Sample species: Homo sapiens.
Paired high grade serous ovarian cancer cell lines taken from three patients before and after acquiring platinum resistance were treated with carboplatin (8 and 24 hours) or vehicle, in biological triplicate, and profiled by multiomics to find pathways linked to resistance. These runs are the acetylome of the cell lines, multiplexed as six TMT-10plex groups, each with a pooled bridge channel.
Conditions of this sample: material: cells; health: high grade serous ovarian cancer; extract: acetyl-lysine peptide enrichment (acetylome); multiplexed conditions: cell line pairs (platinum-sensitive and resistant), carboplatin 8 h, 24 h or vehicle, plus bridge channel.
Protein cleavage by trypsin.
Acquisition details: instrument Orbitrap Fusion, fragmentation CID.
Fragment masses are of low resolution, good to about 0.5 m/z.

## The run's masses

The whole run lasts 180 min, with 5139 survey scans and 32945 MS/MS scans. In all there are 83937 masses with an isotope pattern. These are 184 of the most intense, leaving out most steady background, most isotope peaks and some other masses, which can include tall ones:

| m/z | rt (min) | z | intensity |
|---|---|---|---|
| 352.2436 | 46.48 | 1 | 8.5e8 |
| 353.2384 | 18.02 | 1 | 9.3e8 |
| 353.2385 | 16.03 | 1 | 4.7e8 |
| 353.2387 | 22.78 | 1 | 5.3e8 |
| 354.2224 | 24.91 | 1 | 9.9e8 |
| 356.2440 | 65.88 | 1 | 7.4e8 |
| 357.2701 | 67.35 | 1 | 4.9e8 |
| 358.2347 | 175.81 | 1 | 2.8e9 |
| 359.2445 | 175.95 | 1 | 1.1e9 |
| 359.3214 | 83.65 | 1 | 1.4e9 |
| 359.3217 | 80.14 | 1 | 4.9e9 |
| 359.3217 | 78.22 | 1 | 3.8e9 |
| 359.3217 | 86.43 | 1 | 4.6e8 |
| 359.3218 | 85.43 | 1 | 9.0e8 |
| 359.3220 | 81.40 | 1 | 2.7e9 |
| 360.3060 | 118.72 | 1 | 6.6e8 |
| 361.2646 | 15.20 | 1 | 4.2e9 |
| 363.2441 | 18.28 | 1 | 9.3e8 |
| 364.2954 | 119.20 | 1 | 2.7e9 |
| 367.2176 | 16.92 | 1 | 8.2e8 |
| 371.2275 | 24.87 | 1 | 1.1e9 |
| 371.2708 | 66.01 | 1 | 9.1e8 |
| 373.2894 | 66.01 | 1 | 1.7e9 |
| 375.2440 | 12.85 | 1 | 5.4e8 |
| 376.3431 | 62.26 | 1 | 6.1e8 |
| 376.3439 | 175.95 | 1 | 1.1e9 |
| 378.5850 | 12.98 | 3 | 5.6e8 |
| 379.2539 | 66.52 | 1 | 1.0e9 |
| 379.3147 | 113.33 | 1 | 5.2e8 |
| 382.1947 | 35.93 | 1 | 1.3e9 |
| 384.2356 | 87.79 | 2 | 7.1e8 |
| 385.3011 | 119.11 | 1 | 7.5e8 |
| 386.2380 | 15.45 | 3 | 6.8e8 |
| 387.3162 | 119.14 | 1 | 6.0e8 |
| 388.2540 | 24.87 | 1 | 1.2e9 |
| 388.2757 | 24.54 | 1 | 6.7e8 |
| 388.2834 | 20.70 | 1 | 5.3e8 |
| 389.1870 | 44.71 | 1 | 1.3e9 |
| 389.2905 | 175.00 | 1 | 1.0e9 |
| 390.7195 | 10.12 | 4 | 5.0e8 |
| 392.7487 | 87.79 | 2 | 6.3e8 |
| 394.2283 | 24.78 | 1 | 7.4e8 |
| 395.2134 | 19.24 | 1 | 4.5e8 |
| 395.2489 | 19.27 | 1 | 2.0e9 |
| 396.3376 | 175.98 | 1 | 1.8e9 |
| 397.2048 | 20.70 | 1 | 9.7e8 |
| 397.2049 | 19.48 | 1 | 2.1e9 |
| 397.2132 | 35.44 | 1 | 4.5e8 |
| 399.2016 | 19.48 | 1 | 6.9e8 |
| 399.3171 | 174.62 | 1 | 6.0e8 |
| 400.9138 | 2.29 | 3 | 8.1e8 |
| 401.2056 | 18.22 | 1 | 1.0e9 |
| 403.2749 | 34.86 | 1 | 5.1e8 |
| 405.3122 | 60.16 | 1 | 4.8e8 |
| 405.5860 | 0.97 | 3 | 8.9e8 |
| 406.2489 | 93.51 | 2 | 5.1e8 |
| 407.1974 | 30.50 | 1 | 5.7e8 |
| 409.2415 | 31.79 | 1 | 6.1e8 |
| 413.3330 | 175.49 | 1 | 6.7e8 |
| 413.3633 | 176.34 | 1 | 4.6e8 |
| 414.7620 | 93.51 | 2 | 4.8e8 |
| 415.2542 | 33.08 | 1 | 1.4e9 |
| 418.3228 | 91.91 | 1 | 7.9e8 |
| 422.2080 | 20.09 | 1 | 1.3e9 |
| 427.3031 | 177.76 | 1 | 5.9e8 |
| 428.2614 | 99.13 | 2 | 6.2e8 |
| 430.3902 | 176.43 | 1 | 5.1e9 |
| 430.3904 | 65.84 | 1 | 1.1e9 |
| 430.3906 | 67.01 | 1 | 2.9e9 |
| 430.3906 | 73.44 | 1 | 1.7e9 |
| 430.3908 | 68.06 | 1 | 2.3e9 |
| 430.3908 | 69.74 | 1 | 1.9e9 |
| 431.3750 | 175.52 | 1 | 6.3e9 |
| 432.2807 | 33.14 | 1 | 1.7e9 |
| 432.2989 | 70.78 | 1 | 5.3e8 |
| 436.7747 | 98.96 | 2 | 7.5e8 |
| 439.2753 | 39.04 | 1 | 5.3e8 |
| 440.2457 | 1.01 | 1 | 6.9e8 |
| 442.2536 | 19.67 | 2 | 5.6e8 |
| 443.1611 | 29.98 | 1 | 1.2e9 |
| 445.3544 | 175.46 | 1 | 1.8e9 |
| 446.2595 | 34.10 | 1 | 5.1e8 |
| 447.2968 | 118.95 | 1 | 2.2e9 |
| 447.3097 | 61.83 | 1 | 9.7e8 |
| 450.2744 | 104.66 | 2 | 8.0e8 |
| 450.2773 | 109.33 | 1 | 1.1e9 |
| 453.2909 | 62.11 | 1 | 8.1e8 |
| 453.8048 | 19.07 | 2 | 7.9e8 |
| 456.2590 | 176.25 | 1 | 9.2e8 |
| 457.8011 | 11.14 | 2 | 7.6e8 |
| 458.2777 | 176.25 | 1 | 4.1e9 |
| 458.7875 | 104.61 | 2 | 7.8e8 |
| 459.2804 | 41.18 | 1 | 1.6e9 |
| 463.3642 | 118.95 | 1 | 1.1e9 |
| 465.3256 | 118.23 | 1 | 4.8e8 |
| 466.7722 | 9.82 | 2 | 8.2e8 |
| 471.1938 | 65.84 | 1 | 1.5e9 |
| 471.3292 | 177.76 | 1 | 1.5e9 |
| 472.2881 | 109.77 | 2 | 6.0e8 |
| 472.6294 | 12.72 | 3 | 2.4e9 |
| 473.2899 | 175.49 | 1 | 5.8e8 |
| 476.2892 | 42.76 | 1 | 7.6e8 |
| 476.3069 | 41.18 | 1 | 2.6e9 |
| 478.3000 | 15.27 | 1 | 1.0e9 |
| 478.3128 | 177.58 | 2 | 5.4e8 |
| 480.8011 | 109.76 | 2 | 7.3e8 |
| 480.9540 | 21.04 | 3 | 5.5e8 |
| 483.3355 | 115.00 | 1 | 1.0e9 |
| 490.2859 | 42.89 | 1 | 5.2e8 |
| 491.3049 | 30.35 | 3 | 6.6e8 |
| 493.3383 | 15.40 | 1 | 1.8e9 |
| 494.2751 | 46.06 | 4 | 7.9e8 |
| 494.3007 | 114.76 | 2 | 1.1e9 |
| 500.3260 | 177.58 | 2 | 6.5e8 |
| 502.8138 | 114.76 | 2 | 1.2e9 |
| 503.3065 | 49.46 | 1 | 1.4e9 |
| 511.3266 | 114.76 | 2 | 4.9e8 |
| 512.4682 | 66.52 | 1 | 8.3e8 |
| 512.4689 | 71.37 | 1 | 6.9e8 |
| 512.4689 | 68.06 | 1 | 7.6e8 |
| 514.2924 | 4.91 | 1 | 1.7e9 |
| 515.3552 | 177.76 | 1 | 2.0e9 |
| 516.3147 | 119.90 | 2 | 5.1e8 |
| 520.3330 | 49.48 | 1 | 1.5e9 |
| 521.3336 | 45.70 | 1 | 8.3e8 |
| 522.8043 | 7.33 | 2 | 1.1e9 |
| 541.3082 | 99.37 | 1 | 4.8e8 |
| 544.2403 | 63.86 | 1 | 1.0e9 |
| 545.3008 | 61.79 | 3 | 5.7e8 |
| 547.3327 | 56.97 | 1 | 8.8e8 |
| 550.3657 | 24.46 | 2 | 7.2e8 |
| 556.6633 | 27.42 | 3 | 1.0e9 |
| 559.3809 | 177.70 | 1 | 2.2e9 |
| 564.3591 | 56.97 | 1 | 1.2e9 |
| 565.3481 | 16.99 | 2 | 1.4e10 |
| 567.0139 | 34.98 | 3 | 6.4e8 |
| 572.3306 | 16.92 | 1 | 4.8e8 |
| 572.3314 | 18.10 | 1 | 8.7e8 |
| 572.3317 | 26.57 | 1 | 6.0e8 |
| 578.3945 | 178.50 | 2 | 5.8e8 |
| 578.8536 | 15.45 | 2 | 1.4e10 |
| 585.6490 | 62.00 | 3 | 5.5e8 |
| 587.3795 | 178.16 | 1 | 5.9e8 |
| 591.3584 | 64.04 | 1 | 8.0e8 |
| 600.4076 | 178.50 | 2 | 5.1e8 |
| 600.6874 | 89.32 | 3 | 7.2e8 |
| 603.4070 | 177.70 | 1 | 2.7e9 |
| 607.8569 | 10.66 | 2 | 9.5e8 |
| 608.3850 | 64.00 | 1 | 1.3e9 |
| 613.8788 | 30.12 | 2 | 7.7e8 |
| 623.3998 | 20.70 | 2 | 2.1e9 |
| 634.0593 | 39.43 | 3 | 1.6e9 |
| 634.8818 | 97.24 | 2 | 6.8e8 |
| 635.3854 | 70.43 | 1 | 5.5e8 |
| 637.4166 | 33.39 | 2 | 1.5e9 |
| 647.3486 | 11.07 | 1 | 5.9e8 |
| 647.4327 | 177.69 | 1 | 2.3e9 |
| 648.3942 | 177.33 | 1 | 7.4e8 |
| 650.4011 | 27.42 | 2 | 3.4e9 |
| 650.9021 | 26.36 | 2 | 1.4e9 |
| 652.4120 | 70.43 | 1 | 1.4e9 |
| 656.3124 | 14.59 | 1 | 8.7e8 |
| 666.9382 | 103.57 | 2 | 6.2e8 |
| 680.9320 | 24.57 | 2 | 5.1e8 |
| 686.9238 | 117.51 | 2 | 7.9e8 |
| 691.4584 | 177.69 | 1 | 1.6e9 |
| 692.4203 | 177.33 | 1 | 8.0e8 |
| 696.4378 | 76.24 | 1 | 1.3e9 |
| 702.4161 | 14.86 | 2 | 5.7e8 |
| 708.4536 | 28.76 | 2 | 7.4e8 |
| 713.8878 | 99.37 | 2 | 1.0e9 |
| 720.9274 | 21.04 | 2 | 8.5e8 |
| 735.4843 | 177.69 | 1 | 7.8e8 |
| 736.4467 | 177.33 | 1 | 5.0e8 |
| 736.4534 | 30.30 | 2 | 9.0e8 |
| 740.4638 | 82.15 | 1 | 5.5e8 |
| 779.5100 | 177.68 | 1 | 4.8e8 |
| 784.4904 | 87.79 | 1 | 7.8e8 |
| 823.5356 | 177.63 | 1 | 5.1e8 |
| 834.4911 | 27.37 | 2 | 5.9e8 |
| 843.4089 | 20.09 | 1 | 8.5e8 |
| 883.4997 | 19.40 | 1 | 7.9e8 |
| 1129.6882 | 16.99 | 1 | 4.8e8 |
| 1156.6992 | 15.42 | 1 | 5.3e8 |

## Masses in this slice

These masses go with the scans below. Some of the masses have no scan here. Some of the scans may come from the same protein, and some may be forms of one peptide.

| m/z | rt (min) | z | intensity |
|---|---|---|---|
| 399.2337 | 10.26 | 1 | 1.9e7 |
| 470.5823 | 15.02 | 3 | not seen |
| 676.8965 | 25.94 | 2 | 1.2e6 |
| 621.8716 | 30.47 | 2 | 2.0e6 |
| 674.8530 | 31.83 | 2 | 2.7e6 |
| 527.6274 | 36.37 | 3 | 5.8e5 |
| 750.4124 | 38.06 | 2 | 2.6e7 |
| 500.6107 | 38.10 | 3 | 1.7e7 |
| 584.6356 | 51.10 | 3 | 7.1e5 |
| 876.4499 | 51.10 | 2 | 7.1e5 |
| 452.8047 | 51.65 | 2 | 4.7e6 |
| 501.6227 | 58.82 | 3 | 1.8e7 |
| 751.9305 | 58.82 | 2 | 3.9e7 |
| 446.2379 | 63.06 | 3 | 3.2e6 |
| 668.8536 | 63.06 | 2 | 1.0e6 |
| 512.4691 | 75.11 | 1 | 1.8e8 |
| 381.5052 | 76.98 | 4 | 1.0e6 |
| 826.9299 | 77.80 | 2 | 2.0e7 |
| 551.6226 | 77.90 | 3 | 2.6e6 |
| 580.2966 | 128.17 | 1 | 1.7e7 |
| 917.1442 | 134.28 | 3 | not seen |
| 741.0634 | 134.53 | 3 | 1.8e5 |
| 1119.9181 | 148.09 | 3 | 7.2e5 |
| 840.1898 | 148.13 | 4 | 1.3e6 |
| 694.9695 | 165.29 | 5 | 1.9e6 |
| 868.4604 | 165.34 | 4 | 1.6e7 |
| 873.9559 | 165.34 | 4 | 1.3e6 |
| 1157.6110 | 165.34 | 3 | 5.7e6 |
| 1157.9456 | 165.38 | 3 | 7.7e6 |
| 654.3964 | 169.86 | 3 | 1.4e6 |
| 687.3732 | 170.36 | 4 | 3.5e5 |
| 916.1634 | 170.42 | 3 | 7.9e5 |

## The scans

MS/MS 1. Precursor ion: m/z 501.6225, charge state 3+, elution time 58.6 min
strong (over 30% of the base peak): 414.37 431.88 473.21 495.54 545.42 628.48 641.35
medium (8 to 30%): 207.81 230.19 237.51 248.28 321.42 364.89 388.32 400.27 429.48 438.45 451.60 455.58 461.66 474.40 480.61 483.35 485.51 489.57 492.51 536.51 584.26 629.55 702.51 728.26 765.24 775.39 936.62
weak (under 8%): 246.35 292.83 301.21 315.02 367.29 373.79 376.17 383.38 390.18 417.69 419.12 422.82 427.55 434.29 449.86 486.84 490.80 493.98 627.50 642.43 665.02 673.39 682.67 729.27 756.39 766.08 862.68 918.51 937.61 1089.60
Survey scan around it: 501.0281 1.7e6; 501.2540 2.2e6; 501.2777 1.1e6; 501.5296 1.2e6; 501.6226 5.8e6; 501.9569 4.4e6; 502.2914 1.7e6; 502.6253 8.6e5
Top hit: [TMT6plex]-GIVEFSGK[Acetyl]PAAR
Est. probability: 99%
From: Non-POU domain-containing octamer-binding protein (NONO, Q15233)
Marked peaks:
- y4, 414.37
- b8^2, 545.42
- precursor-H2O^3, 495.54
- b4, 628.48
- b6^2, 431.88
- y6, 641.35
- y8^2, 438.45
- y7^2, 364.89
- b8-H2O^2, 536.51
- b5^2, 388.32
- b5, 775.39
- y7, 728.26
- y6^2, 321.42
- y5, 584.26
- y4^2, 207.81
- b2, 400.27
- y6+i, 642.43
- b11^2, 665.02
- b6-H2O^2, 422.82
- b8, 1089.60
- y7+i, 729.27

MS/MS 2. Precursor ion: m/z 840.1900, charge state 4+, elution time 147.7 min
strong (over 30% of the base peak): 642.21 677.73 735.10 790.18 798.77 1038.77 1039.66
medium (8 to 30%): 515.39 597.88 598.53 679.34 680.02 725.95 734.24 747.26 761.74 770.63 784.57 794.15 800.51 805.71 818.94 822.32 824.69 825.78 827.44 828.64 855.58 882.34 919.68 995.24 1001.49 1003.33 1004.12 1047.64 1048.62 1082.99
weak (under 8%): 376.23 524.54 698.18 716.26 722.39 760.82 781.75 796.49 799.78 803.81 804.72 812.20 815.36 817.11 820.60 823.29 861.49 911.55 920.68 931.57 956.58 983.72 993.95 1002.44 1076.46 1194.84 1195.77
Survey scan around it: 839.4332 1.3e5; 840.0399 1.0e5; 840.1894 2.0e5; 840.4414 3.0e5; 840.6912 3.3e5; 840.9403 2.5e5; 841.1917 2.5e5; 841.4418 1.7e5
Top hit: [TMT6plex]-GLALNYSVFYYEIQNAPEQAC[Carbamidomethyl]HLAK[TMT6plex]
Est. probability: 99%
From: 14-3-3 protein gamma (YWHAG, P61981)
Marked peaks:
- y9^2, 642.21
- y10^2, 677.73
- b16^2, 1038.77
- y12^2, 798.77
- b12^2, 825.78
- y15^2, 1001.49
- y14^2, 919.68
- b13^2, 882.34
- b15^2, 1003.33
- y4-H2O or b10^2, 679.34
- b8, 1047.64
- y16^2, 1082.99
- b8+i, 1048.62
- b9, 1194.84
- b6, 861.49
- b9+i, 1195.77
- y1, 376.23
- b7-NH3, 931.57

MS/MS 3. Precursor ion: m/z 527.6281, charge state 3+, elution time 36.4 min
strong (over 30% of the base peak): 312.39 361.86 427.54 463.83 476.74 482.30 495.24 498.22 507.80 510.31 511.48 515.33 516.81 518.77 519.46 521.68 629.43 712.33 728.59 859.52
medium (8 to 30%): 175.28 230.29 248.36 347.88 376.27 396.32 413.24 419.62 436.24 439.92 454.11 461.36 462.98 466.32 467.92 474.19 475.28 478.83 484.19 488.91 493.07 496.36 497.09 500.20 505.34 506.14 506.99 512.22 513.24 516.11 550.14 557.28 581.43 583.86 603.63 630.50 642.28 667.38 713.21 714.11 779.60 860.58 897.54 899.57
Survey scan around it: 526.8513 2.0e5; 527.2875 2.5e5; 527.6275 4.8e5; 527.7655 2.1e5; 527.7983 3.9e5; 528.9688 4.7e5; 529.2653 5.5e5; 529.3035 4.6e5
Top hit: [TMT6plex]-AGHQVMVFVHAR
Est. probability: 99%
From: Activating signal cointegrator 1 complex subunit 3 (ASCC3, Q8N3C0)
Marked peaks:
- b5^2, 361.86
- b6^2, 427.54
- b4^2, 312.39
- precursor-H2O^3, 521.68
- b3, 495.24
- y6, 728.59
- b7^2, 476.74
- y5, 629.43
- y7, 859.52
- y4, 482.30
- b3^2, 248.36
- y7+i, 860.58
- b7-H2O^2, 467.92
- y5+i, 630.50
- y1, 175.28

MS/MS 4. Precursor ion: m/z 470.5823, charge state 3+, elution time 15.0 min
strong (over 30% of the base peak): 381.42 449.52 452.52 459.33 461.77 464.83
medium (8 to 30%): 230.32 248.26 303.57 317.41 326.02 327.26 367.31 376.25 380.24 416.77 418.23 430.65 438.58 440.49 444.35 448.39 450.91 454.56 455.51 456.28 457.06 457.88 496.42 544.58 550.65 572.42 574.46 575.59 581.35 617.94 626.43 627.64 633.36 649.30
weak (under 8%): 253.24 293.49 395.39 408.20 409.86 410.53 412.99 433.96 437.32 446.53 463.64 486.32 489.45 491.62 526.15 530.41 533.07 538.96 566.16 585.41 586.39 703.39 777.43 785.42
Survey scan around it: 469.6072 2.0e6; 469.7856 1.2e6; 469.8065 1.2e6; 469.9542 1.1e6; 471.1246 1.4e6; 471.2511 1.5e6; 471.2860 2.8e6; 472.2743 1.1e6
Top hit: [TMT6plex]-HEHQVMLMR
Est. probability: 50%
Also possible: something else (50%)
From: Non-POU domain-containing octamer-binding protein (NONO, Q15233), if the peptide is right
Marked peaks:
- b4^2, 381.42
- precursor-H2O^3, 464.83
- y5, 649.30
- b2 or b6^2, 496.42
- y7^2, 457.88
- b3^2, 317.41
- b3, 633.36
- b1, 367.31
- y6, 777.43

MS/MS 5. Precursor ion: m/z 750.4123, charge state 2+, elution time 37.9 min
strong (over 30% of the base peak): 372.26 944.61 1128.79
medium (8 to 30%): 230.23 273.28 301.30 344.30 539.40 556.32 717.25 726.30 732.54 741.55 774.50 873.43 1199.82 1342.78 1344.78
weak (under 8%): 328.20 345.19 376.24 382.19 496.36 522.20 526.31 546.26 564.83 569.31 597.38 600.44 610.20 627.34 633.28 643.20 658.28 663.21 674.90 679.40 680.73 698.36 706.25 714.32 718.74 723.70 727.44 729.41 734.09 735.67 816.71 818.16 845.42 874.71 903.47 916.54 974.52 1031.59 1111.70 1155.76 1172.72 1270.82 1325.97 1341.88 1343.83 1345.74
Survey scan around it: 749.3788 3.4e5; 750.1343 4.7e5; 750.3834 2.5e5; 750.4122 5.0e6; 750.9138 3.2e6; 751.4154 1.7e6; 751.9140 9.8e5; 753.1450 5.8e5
Top hit: [TMT6plex]-AAPGAEFAPNK[Acetyl]R
Est. probability: 99%
From: Non-POU domain-containing octamer-binding protein (NONO, Q15233)
Marked peaks:
- y10, 1128.79
- b2, 372.26
- b8, 944.61
- b1, 301.30
- y11, 1199.82
- y6, 774.50
- b6, 726.30
- y4, 556.32
- y4-NH3, 539.40
- b7, 873.43
- a2, 344.30
- precursor-H2O^2, 741.55
- a1, 273.28
- y5, 627.34
- y7, 903.47
- y9, 1031.59
- b5, 597.38
- y11^2, 600.44
- y8, 974.52
- y10^2, 564.83
- b4, 526.31
- b10, 1155.76
- a5, 569.31
- a8, 916.54
- b6+i, 727.44
- y2-NH3, 328.20

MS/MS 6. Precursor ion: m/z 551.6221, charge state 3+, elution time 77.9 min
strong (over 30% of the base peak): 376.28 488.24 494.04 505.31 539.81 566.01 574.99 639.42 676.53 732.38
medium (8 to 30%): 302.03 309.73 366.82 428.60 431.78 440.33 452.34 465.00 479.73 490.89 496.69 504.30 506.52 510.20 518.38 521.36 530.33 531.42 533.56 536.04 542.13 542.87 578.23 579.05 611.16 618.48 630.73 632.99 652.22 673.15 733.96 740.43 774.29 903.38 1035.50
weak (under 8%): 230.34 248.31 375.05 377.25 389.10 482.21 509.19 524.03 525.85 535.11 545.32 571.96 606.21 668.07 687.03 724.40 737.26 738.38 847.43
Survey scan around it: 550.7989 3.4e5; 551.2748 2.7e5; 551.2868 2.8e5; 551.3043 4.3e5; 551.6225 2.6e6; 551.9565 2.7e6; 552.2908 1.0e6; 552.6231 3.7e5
Top hit: [Acetyl]-MQSNK[Acetyl]TFNLEK[TMT6plex]
Est. probability: 99%
From: Non-POU domain-containing octamer-binding protein (NONO, Q15233)
Marked peaks:
- y2, 505.31
- b9^2, 574.99
- y1, 376.28
- y9^2, 676.53
- b10^2, 639.42
- y10^3, 494.04
- b9-H2O^2, 566.01
- y4, 732.38
- y4^2, 366.82
- y3, 618.48
- y10^2, 740.43
- y8^2, 632.99
- y5^2, 440.33
- b8^2, 518.38
- b2, 302.03
- b6, 774.29
- b7-H2O, 903.38
- y3^2, 309.73
- b7-H2O^2, 452.34
- b5, 673.15
- y6^2, 490.89
- b8, 1035.50
- y1+i, 377.25
- b3, 389.10
- b8-H2O^2, 509.19

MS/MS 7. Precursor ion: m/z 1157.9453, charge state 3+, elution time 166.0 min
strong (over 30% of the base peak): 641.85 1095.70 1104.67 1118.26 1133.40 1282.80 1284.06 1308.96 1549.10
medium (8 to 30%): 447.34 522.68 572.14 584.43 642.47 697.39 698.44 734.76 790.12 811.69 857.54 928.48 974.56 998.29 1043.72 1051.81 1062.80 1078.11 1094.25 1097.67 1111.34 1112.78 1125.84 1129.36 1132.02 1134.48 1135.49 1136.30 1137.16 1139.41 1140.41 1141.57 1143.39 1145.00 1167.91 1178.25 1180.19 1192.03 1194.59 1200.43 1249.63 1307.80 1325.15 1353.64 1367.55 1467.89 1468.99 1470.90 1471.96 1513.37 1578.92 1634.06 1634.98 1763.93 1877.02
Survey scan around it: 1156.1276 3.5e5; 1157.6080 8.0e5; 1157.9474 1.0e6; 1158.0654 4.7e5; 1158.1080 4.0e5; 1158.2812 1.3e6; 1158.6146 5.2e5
Top hit: [TMT6plex]-LGLALNYSVFYYEIQNAPEQAC[Carbamidomethyl]HLAK[TMT6plex] as its M+1 isotope
Est. probability: 35%
Also possible: [TMT6plex]-LGLALNYSVFYYEIQ[Deamidated]NAPEQAC[Carbamidomethyl]HLAK[TMT6plex] (15%); [TMT6plex]-LGLALNYSVFYYEIQN[Deamidated]APEQAC[Carbamidomethyl]HLAK[TMT6plex] (10%); something else (40%)
From: 14-3-3 protein gamma (YWHAG, P61981), if the peptide is right
Marked peaks, assuming the first:
- y9, 1282.80
- y9^2, 641.85
- y4 or b5, 697.39
- b10 or b21^2, 1307.80
- y11+i, 1468.99
- y11, 1467.89
- b11, 1470.90
- y10, 1353.64
- y5, 857.54
- b6, 811.69
- b7, 974.56
- y2, 447.34
- y11^2, 734.76
- y6, 928.48
- b4, 584.43
- b8-H2O or y25^3, 1043.72
- b12, 1634.06
- y12-NH3, 1578.92
- b12+i, 1634.98

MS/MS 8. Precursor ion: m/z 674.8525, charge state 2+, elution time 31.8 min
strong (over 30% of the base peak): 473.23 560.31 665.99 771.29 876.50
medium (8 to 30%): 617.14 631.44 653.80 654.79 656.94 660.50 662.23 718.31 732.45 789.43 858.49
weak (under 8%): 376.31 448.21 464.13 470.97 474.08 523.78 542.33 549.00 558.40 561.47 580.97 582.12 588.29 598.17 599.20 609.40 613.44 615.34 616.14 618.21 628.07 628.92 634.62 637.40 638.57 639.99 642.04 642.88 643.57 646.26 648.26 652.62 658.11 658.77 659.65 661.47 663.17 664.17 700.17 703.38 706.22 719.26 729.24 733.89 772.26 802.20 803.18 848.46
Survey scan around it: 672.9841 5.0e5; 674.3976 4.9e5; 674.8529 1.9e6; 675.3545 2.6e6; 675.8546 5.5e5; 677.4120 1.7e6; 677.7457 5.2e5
Top hit: [Acetyl]-MESGK[Acetyl]TASPK[TMT6plex]
Est. probability: 99%
From: Transcription initiation factor TFIID subunit 9 (TAF9, Q16594)
Marked peaks:
- y2, 473.23
- precursor-H2O^2, 665.99
- b8, 876.50
- y3, 560.31
- b7-H2O, 771.29
- b5, 617.14
- y4, 631.44
- y5, 732.45
- b7, 789.43
- b6, 718.31
- b8-H2O, 858.49
- y2+i, 474.08
- y1, 376.31
- y4-H2O, 613.44
- b6+i, 719.26
- y3+i, 561.47
- b5+i, 618.21

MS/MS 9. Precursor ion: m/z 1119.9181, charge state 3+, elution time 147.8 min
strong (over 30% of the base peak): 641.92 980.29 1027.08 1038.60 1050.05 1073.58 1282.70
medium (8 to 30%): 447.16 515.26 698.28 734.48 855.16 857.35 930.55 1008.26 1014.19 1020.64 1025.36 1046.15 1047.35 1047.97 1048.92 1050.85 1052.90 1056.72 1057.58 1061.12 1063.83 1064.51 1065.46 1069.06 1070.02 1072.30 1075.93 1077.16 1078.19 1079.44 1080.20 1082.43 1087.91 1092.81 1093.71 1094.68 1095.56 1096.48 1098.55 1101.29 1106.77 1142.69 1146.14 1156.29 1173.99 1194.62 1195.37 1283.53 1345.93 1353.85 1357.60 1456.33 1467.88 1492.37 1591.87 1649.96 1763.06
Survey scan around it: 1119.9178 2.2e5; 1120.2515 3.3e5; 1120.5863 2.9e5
Top hit: [TMT6plex]-GLALNYSVFYYEIQNAPEQAC[Carbamidomethyl]HLAK[TMT6plex]
Est. probability: 99%
From: 14-3-3 protein gamma (YWHAG, P61981)
Marked peaks:
- y16-H2O^2, 1073.58
- y9, 1282.70
- b16^2 or y7-H2O, 1038.60
- y9^2, 641.92
- y9+i, 1283.53
- b9, 1194.62
- b12, 1649.96
- b13, 1763.06
- y11, 1467.88
- y13^2, 855.16
- y2, 447.16
- y10, 1353.85
- y5, 857.35
- y11^2, 734.48
- b23^2, 1456.33
- b7-H2O, 930.55
- y17^2, 1156.29
- y7, 1056.72
- b18-H2O^2, 1142.69
- b10, 1357.60

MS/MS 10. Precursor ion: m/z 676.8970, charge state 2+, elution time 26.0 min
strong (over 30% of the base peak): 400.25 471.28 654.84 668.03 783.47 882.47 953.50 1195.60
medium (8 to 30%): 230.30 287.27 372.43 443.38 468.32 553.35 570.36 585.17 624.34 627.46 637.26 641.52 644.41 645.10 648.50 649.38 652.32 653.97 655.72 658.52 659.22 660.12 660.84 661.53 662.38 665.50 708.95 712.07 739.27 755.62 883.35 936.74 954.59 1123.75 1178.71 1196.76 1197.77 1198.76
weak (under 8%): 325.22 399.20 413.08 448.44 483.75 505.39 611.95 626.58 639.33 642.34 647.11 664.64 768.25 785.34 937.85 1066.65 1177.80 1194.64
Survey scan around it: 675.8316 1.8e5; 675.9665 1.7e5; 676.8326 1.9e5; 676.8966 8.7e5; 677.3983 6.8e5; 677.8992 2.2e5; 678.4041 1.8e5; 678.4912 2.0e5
Top hit: [TMT6plex]-GLAPNTPGK[Acetyl]AR
Est. probability: 99%
From: Protein regulator of cytokinesis 1 (PRC1, O43663)
Marked peaks:
- y8, 882.47
- b3, 471.28
- precursor-H2O^2, 668.03
- b2, 400.25
- b6, 783.47
- y9, 953.50
- y5, 570.36
- b1, 287.27
- a3, 443.38
- b10, 1178.71
- y9+i, 954.59
- y8+i, 883.35
- y3-NH3, 399.20
- y10, 1066.65
- y7, 785.34

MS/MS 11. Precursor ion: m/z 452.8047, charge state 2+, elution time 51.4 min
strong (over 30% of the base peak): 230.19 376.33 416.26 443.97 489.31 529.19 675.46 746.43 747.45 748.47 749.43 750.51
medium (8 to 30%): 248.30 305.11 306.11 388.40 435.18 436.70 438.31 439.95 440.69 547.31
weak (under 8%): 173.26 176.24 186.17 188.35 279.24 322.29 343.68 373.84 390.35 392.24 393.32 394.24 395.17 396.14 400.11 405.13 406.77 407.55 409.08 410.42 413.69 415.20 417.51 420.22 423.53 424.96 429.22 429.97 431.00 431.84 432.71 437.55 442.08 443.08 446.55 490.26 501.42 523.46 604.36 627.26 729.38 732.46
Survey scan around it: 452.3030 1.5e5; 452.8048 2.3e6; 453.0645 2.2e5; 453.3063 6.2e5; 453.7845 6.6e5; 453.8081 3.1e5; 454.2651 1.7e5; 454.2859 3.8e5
Top hit: unassigned

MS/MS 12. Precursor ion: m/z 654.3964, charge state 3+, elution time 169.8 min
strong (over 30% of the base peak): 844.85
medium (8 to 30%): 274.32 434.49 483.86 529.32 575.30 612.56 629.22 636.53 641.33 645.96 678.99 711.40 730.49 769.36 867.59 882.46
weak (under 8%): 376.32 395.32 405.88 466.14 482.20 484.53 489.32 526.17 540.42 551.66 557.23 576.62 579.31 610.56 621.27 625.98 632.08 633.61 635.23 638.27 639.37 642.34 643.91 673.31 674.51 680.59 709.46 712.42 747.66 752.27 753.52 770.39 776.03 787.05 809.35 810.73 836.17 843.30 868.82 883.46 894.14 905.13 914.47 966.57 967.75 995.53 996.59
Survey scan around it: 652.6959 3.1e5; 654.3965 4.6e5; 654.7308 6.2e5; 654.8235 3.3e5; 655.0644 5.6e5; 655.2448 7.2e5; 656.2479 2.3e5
Top hit: [TMT6plex]-VLGIVVGVLLQDHDVR
Est. probability: 99%
From: CCR4-NOT transcription complex subunit 1 (CNOT1, A5YKK6)
Marked peaks:
- b14^2, 844.85
- y2, 274.32
- b7^2, 434.49
- y6, 769.36
- b7, 867.59
- y7, 882.46
- b8^2, 483.86
- b5, 711.40
- b4, 612.56
- y5, 641.33
- b8, 966.57
- b6, 810.73
- y11^2, 625.98
- y7+i, 883.46
- y8, 995.53
- b15^2, 894.14
- y6+i, 770.39
- y8+i, 996.59
- b5+i, 712.42
- y5+i, 642.34
- b13^2, 787.05
- y4, 526.17
- b8+i, 967.75

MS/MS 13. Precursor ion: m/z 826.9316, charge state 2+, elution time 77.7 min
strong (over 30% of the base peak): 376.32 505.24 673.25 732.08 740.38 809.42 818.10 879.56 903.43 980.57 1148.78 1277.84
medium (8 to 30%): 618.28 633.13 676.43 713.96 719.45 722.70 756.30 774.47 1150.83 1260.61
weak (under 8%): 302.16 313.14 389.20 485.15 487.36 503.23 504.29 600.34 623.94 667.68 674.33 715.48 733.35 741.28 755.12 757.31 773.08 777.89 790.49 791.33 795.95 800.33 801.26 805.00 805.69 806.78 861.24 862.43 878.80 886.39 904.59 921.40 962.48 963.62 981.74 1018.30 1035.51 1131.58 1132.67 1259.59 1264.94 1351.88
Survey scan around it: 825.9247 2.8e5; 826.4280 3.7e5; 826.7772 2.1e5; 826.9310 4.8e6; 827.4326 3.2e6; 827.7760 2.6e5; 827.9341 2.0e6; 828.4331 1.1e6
The same neutral mass as scan 6, at another charge and at about the same time. Shared peaks include scan 6's b6, b8, y1, y2, y3, y8^2, y9^2 and y10^2.
Top hit: [Acetyl]-MQSNK[Acetyl]TFNLEK[TMT6plex]
Est. probability: 99%
From: Non-POU domain-containing octamer-binding protein (NONO, Q15233)
Marked peaks:
- b5, 673.25
- y6, 980.57
- y10^2, 740.38
- b9, 1148.78
- y2, 505.24
- y1, 376.32
- b7-H2O, 903.43
- y5, 879.56
- precursor-H2O^2, 818.10
- b10, 1277.84
- b6, 774.47
- y3, 618.28
- y7, 1150.83
- y9^2, 676.43
- b6-H2O, 756.30
- b10-NH3, 1260.61
- y8^2, 633.13
- y2-H2O, 487.36
- b5+i, 674.33
- y8, 1264.94
- y9, 1351.88
- b9-NH3, 1131.58
- b7, 921.40
- y6-NH3, 963.62
- y4-NH3, 715.48
- y6-H2O, 962.48
- b8, 1035.51
- b4, 503.23
- b3, 389.20
- b7-H2O+i, 904.59
- y6+i, 981.74
- b2, 302.16
- b4-H2O, 485.15
- b10-H2O, 1259.59
- y3-H2O, 600.34

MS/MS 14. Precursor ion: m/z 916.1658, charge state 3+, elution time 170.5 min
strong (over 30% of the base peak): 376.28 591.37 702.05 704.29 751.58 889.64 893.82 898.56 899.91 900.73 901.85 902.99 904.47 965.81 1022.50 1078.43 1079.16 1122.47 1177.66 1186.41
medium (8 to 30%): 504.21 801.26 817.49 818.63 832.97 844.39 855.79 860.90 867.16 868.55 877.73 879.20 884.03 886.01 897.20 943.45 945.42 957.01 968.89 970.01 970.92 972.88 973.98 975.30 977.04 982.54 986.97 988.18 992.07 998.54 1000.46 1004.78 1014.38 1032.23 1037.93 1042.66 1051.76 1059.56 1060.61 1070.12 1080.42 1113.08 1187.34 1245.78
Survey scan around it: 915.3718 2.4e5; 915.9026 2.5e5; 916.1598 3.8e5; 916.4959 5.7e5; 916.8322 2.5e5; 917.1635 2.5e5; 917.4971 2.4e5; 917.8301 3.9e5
Top hit: [TMT6plex]-NQHFDGFVVEVWNQLLSQK[TMT6plex]
Est. probability: 99%
From: Chitinase domain-containing protein 1 (CHID1, Q9BWS9)
Marked peaks:
- b15^2, 1022.50
- b11^2, 751.58
- b13^2, 901.85
- b14^2, 965.81
- y3, 591.37
- b10^2, 702.05
- y4, 704.29
- b18^2, 1186.41
- b16^2, 1078.43
- b17^2, 1122.47
- y1, 376.28
- y7, 1059.56
- b12^2, 844.39
- y5, 817.49
- y7-NH3, 1042.66
- y2, 504.21
- y7+i, 1060.61
- b17-H2O^2, 1113.08
- y8, 1245.78
- y6, 945.42

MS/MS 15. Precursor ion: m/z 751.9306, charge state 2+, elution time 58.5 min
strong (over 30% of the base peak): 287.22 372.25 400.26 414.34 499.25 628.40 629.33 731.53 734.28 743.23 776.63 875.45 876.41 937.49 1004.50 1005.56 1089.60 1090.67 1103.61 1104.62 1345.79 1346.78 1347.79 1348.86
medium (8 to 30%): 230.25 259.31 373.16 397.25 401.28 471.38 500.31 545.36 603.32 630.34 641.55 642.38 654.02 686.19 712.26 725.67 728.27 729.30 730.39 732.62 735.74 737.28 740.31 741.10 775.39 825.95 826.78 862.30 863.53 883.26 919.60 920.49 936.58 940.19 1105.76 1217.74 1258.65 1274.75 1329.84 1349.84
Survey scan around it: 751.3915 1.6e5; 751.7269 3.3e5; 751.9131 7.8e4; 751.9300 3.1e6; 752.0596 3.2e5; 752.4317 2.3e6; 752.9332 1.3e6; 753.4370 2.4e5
Same neutral mass as scan 1, at another charge and at about the same time. The peaks in common include that scan's b2, b4, b5, b8, b8^2, y4 and y7.
Top hit: [TMT6plex]-GIVEFSGK[Acetyl]PAAR
Est. probability: 99%
From: Non-POU domain-containing octamer-binding protein (NONO, Q15233)
Marked peaks:
- b4, 628.40
- b2, 400.26
- y8, 875.45
- precursor-H2O^2, 743.23
- b3, 499.25
- b8, 1089.60
- y4, 414.34
- y9, 1004.50
- a2, 372.25
- y10, 1103.61
- b1, 287.22
- y7, 728.27
- b5, 775.39
- y4-NH3, 397.25
- b3+i, 500.31
- b2+i, 401.28
- b8^2, 545.36
- a3, 471.38
- b7, 919.60
- a1, 259.31

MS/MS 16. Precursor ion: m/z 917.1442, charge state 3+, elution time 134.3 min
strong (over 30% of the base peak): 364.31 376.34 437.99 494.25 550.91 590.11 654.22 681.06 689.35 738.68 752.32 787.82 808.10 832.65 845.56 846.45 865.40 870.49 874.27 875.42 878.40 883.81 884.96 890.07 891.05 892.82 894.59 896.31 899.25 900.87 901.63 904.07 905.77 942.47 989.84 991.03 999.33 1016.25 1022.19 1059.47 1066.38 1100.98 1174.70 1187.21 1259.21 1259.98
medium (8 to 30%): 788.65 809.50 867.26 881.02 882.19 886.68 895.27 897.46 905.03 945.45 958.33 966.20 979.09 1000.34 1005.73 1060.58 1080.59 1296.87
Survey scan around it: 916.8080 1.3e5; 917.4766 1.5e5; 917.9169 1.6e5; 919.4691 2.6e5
Top hit: no confident match

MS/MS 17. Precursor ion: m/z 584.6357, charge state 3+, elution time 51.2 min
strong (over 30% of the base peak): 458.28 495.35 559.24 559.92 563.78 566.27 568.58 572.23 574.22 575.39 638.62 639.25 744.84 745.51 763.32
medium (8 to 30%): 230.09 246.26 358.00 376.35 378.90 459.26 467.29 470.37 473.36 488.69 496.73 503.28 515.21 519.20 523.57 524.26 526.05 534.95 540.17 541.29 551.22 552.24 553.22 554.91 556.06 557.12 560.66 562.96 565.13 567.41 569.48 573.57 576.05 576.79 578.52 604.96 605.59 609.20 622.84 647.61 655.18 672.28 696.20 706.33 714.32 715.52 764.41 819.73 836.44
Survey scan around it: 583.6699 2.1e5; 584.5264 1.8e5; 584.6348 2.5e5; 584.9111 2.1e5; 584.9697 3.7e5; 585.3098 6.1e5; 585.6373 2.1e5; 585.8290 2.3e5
Top hit: [TMT6plex]-QQEGFK[Acetyl]GTFPDAR
Est. probability: 99%
From: Non-POU domain-containing octamer-binding protein (NONO, Q15233)
Marked peaks:
- b6^2, 495.35
- y4 or a2, 458.28
- b8^2, 574.22
- y7, 763.32
- y6, 706.33
- b4, 672.28
- y2, 246.26
- y8^2, 467.29
- y7+i, 764.41

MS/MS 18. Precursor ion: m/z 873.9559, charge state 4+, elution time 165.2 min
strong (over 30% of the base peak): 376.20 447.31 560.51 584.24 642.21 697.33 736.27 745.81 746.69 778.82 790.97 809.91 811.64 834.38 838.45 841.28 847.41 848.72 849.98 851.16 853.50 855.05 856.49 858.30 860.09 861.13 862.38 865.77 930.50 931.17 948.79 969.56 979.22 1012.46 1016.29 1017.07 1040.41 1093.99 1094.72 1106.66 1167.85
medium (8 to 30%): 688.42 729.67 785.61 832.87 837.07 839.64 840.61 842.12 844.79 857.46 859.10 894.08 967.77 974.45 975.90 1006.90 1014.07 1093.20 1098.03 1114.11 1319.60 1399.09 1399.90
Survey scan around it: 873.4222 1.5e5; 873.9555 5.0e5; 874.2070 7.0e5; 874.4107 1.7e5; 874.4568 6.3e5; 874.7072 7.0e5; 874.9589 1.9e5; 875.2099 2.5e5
Top hit: [TMT6plex]-LGLALNYSVFYYEIQNAPEQAC[Carbamidomethyl]HLAK[TMT6plex], carrying a sodium ion in place of a proton (+21.982 Da) at an undetermined site
Est. probability: 90%
From: 14-3-3 protein gamma (YWHAG, P61981)
Marked peaks:
- y15^2, 1012.46
- y2, 447.31
- y18^3 or b6, 811.64
- y4, 697.33
- y14^2, 930.50
- y3, 560.51
- y1, 376.20
- y13^2, 865.77
- b4, 584.24
- y16^2, 1093.99
- b7, 974.45
- y10^2, 688.42
- y19^3 or y5-NH3, 840.61
- y16^3, 729.67
- y21^2 or b22^2, 1399.09

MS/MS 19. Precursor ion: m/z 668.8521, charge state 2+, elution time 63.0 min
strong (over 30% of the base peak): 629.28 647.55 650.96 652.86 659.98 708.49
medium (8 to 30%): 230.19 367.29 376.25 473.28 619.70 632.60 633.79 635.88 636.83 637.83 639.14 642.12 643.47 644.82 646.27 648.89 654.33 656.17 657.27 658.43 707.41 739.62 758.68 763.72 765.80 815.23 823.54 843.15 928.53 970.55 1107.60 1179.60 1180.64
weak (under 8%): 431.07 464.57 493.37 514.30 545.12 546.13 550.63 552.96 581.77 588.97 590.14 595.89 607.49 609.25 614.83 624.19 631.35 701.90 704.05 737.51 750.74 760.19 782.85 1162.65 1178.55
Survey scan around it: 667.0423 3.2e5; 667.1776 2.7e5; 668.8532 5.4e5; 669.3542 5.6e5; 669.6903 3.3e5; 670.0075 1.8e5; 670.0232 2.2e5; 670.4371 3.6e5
Top hit: [TMT6plex]-HFDWLYAR
Est. probability: 99%
From: Sorting nexin-18 (SNX18, Q96RF0)
Marked peaks:
- y5, 708.49
- b3, 629.28
- precursor-H2O^2, 659.98
- y7, 970.55
- b5, 928.53
- y6, 823.54
- b1, 367.29
- b7, 1162.65
- b2, 514.30

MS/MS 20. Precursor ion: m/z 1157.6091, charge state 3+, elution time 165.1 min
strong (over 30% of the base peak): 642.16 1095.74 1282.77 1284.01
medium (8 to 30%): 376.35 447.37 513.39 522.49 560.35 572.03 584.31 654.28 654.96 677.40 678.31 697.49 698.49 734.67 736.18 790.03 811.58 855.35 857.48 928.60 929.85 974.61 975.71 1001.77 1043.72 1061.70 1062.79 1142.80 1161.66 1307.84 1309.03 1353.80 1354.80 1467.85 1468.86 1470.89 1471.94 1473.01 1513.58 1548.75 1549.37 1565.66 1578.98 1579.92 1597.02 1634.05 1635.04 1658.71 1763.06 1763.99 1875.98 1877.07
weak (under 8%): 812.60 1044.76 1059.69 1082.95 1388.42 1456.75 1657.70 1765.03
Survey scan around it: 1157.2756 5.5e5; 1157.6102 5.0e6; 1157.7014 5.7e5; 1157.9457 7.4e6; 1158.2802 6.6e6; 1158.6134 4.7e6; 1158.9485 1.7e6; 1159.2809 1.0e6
Relative to scan 18, the neutral mass is about 21.99 Da lighter. The peaks in common include scan 18's b7, y1, y2, y3 and y4. Moved by the same mass, divided by the ion's charge: that scan's y10^2 to 677.40, y16^2 to 1082.95.
Top hit: [TMT6plex]-LGLALNYSVFYYEIQNAPEQAC[Carbamidomethyl]HLAK[TMT6plex]
Est. probability: 99%
From: 14-3-3 protein gamma (YWHAG, P61981)
Marked peaks:
- y9, 1282.77
- y9^2, 642.16
- b10 or b21^2, 1307.84
- y4, 697.49
- b11+i, 1471.94
- b11, 1470.89
- y5, 857.48
- y10, 1353.80
- y2, 447.37
- y10+i, 1354.80
- y11, 1467.85
- b8, 1061.70
- y6, 928.60
- b6, 811.58
- b7, 974.61
- b9-H2O, 1142.80
- b25^2, 1548.75
- y3, 560.35
- y11^2, 734.67
- b8-H2O or y25^3, 1043.72
- b3, 513.39
- y10^2, 677.40
- y13^2, 855.35
- y1, 376.35
- y4+i, 698.49
- b7+i, 975.71
- b13, 1763.06
- b12, 1634.05
- b8+i, 1062.79
- b14, 1875.98
- y16^2, 1082.95
- b6+i, 812.60
- b16^2, 1059.69

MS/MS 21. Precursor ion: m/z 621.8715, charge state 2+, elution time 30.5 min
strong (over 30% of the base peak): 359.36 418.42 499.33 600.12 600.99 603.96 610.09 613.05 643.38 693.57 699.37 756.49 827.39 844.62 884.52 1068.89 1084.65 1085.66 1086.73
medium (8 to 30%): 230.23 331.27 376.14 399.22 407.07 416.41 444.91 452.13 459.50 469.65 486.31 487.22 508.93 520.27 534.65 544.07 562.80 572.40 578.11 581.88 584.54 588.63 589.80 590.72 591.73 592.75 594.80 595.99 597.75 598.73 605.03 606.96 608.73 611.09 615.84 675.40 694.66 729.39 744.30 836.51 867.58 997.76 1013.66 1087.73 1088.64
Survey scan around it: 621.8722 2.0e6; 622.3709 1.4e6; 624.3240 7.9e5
Top hit: [TMT6plex]-EQLVQK[Acetyl]AR
Est. probability: 99%
From: 14-3-3 protein gamma (YWHAG, P61981)
Marked peaks:
- precursor-H2O^2, 613.05
- b3, 600.12
- y7, 884.52
- b4, 699.37
- b5, 827.39
- y6, 756.49
- b3+i, 600.99
- y5, 643.38
- b1, 359.36
- b6^2, 499.33
- a3, 572.40
- b2, 487.22
- b6, 997.76
- a1, 331.27
- y3-NH3, 399.22
- y3, 416.41

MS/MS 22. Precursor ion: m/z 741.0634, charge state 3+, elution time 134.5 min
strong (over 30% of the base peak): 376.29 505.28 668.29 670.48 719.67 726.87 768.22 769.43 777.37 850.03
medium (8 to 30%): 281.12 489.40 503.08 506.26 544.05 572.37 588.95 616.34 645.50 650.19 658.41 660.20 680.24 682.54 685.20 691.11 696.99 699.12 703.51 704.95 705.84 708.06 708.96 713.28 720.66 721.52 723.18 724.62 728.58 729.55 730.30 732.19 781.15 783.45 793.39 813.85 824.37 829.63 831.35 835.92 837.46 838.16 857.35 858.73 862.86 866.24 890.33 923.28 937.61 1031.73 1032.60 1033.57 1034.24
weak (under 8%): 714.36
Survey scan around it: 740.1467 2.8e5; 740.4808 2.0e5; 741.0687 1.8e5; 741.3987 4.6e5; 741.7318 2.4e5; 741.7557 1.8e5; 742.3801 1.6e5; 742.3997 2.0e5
Top hit: [TMT6plex]-APVMNTWFYITYEK[TMT6plex]
Est. probability: 90%
From: Spindlin-1 (SPIN1, Q9Y657) (or a close relative)
Marked peaks:
- b12-H2O^2, 850.03
- b10^2, 726.87
- y2, 505.28
- y1, 376.29
- b9^2, 670.48
- b11^2, 777.37
- y3, 668.29
- b8^2, 588.95
- y2+i, 506.26
- y11^2, 862.86

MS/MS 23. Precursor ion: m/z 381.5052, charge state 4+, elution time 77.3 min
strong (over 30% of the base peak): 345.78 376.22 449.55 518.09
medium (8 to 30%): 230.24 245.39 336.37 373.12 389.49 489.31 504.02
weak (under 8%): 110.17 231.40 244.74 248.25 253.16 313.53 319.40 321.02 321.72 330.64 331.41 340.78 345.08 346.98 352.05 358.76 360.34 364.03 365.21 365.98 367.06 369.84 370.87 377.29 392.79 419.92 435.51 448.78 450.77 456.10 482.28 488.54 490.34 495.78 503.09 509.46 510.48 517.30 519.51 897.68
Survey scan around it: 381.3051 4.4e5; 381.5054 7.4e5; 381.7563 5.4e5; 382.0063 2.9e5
Top hit: [TMT6plex]-RLWVLHLK[TMT6plex]
Est. probability: 98%
From: Pleckstrin homology domain-containing family G member 1 (PLEKHG1, Q9ULL1)
Marked peaks:
- b6^2, 518.09
- b5^2, 449.55
- y1, 376.22
- b6^3, 345.78
- y2, 489.31
- y2^2, 245.39
- y6-H2O^2, 504.02
- y2+i, 490.34
- y1+i, 377.29
- b4^2, 392.79
- Imm-H, 110.17
- y5^2, 419.92

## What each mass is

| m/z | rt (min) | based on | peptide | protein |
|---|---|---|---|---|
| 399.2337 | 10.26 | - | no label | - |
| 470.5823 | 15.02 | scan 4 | [TMT6plex]-HEHQVMLMR (uncertain) | NONO, if the peptide is right |
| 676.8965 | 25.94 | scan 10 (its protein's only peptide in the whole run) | [TMT6plex]-GLAPNTPGK[Acetyl]AR | PRC1 (rests on one peptide) |
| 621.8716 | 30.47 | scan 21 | [TMT6plex]-EQLVQK[Acetyl]AR | YWHAG |
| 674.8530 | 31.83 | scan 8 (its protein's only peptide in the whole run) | [Acetyl]-MESGK[Acetyl]TASPK[TMT6plex] | TAF9 (rests on one peptide) |
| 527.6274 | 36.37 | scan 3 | [TMT6plex]-AGHQVMVFVHAR | ASCC3 |
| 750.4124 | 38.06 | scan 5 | [TMT6plex]-AAPGAEFAPNK[Acetyl]R | NONO |
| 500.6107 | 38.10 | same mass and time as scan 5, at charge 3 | [TMT6plex]-AAPGAEFAPNK[Acetyl]R | NONO |
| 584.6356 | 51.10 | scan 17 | [TMT6plex]-QQEGFK[Acetyl]GTFPDAR | NONO |
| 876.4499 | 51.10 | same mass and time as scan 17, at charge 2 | [TMT6plex]-QQEGFK[Acetyl]GTFPDAR | NONO |
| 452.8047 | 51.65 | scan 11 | no label | - |
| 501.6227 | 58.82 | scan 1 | [TMT6plex]-GIVEFSGK[Acetyl]PAAR | NONO |
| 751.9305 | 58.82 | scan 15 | [TMT6plex]-GIVEFSGK[Acetyl]PAAR | NONO |
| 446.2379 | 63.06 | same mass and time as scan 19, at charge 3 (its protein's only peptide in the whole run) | [TMT6plex]-HFDWLYAR | SNX18 (rests on one peptide) |
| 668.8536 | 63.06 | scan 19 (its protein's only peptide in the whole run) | [TMT6plex]-HFDWLYAR | SNX18 (rests on one peptide) |
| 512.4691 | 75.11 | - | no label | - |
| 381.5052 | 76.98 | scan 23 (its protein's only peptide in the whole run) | [TMT6plex]-RLWVLHLK[TMT6plex] | PLEKHG1 (rests on one peptide) |
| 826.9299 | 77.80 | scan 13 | [Acetyl]-MQSNK[Acetyl]TFNLEK[TMT6plex] | NONO |
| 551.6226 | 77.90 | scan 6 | [Acetyl]-MQSNK[Acetyl]TFNLEK[TMT6plex] | NONO |
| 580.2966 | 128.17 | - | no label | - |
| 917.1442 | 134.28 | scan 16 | no label | - |
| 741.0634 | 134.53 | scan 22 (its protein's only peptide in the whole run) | [TMT6plex]-APVMNTWFYITYEK[TMT6plex] | SPIN1 (or a close relative) (rests on one peptide) |
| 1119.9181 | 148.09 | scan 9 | [TMT6plex]-GLALNYSVFYYEIQNAPEQAC[Carbamidomethyl]HLAK[TMT6plex] | YWHAG |
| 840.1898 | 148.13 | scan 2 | [TMT6plex]-GLALNYSVFYYEIQNAPEQAC[Carbamidomethyl]HLAK[TMT6plex] | YWHAG |
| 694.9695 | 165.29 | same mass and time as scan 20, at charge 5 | [TMT6plex]-LGLALNYSVFYYEIQNAPEQAC[Carbamidomethyl]HLAK[TMT6plex] | YWHAG |
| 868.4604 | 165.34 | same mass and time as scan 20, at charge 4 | [TMT6plex]-LGLALNYSVFYYEIQNAPEQAC[Carbamidomethyl]HLAK[TMT6plex] | YWHAG |
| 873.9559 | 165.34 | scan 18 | [TMT6plex]-LGLALNYSVFYYEIQNAPEQAC[Carbamidomethyl]HLAK[TMT6plex] plus a sodium ion in place of a proton (+21.982 Da), site not determined | YWHAG |
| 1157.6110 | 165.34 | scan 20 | [TMT6plex]-LGLALNYSVFYYEIQNAPEQAC[Carbamidomethyl]HLAK[TMT6plex] | YWHAG |
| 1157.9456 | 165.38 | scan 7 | [TMT6plex]-LGLALNYSVFYYEIQNAPEQAC[Carbamidomethyl]HLAK[TMT6plex] as its M+1 isotope (only a guess) | YWHAG, if the peptide is right |
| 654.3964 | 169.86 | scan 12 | [TMT6plex]-VLGIVVGVLLQDHDVR | CNOT1 |
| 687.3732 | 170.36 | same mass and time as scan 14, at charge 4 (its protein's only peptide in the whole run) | [TMT6plex]-NQHFDGFVVEVWNQLLSQK[TMT6plex] | CHID1 (rests on one peptide) |
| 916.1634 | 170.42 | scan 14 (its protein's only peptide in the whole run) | [TMT6plex]-NQHFDGFVVEVWNQLLSQK[TMT6plex] | CHID1 (rests on one peptide) |

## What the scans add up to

- Scans 1, 5, 6, 13, 15 and 17: 4 peptides of Non-POU domain-containing octamer-binding protein (NONO, Q15233). These scans cover residues 1-11, 191-202, 366-378 and 457-468 of its 471 residues. Scan 4 may belong here too.
- Scans 2, 9, 18, 20 and 21: 3 peptides of 14-3-3 protein gamma (YWHAG, P61981). These scans cover residues 5-12 and 173-198 of its 247 residues. Scan 7 may belong here too.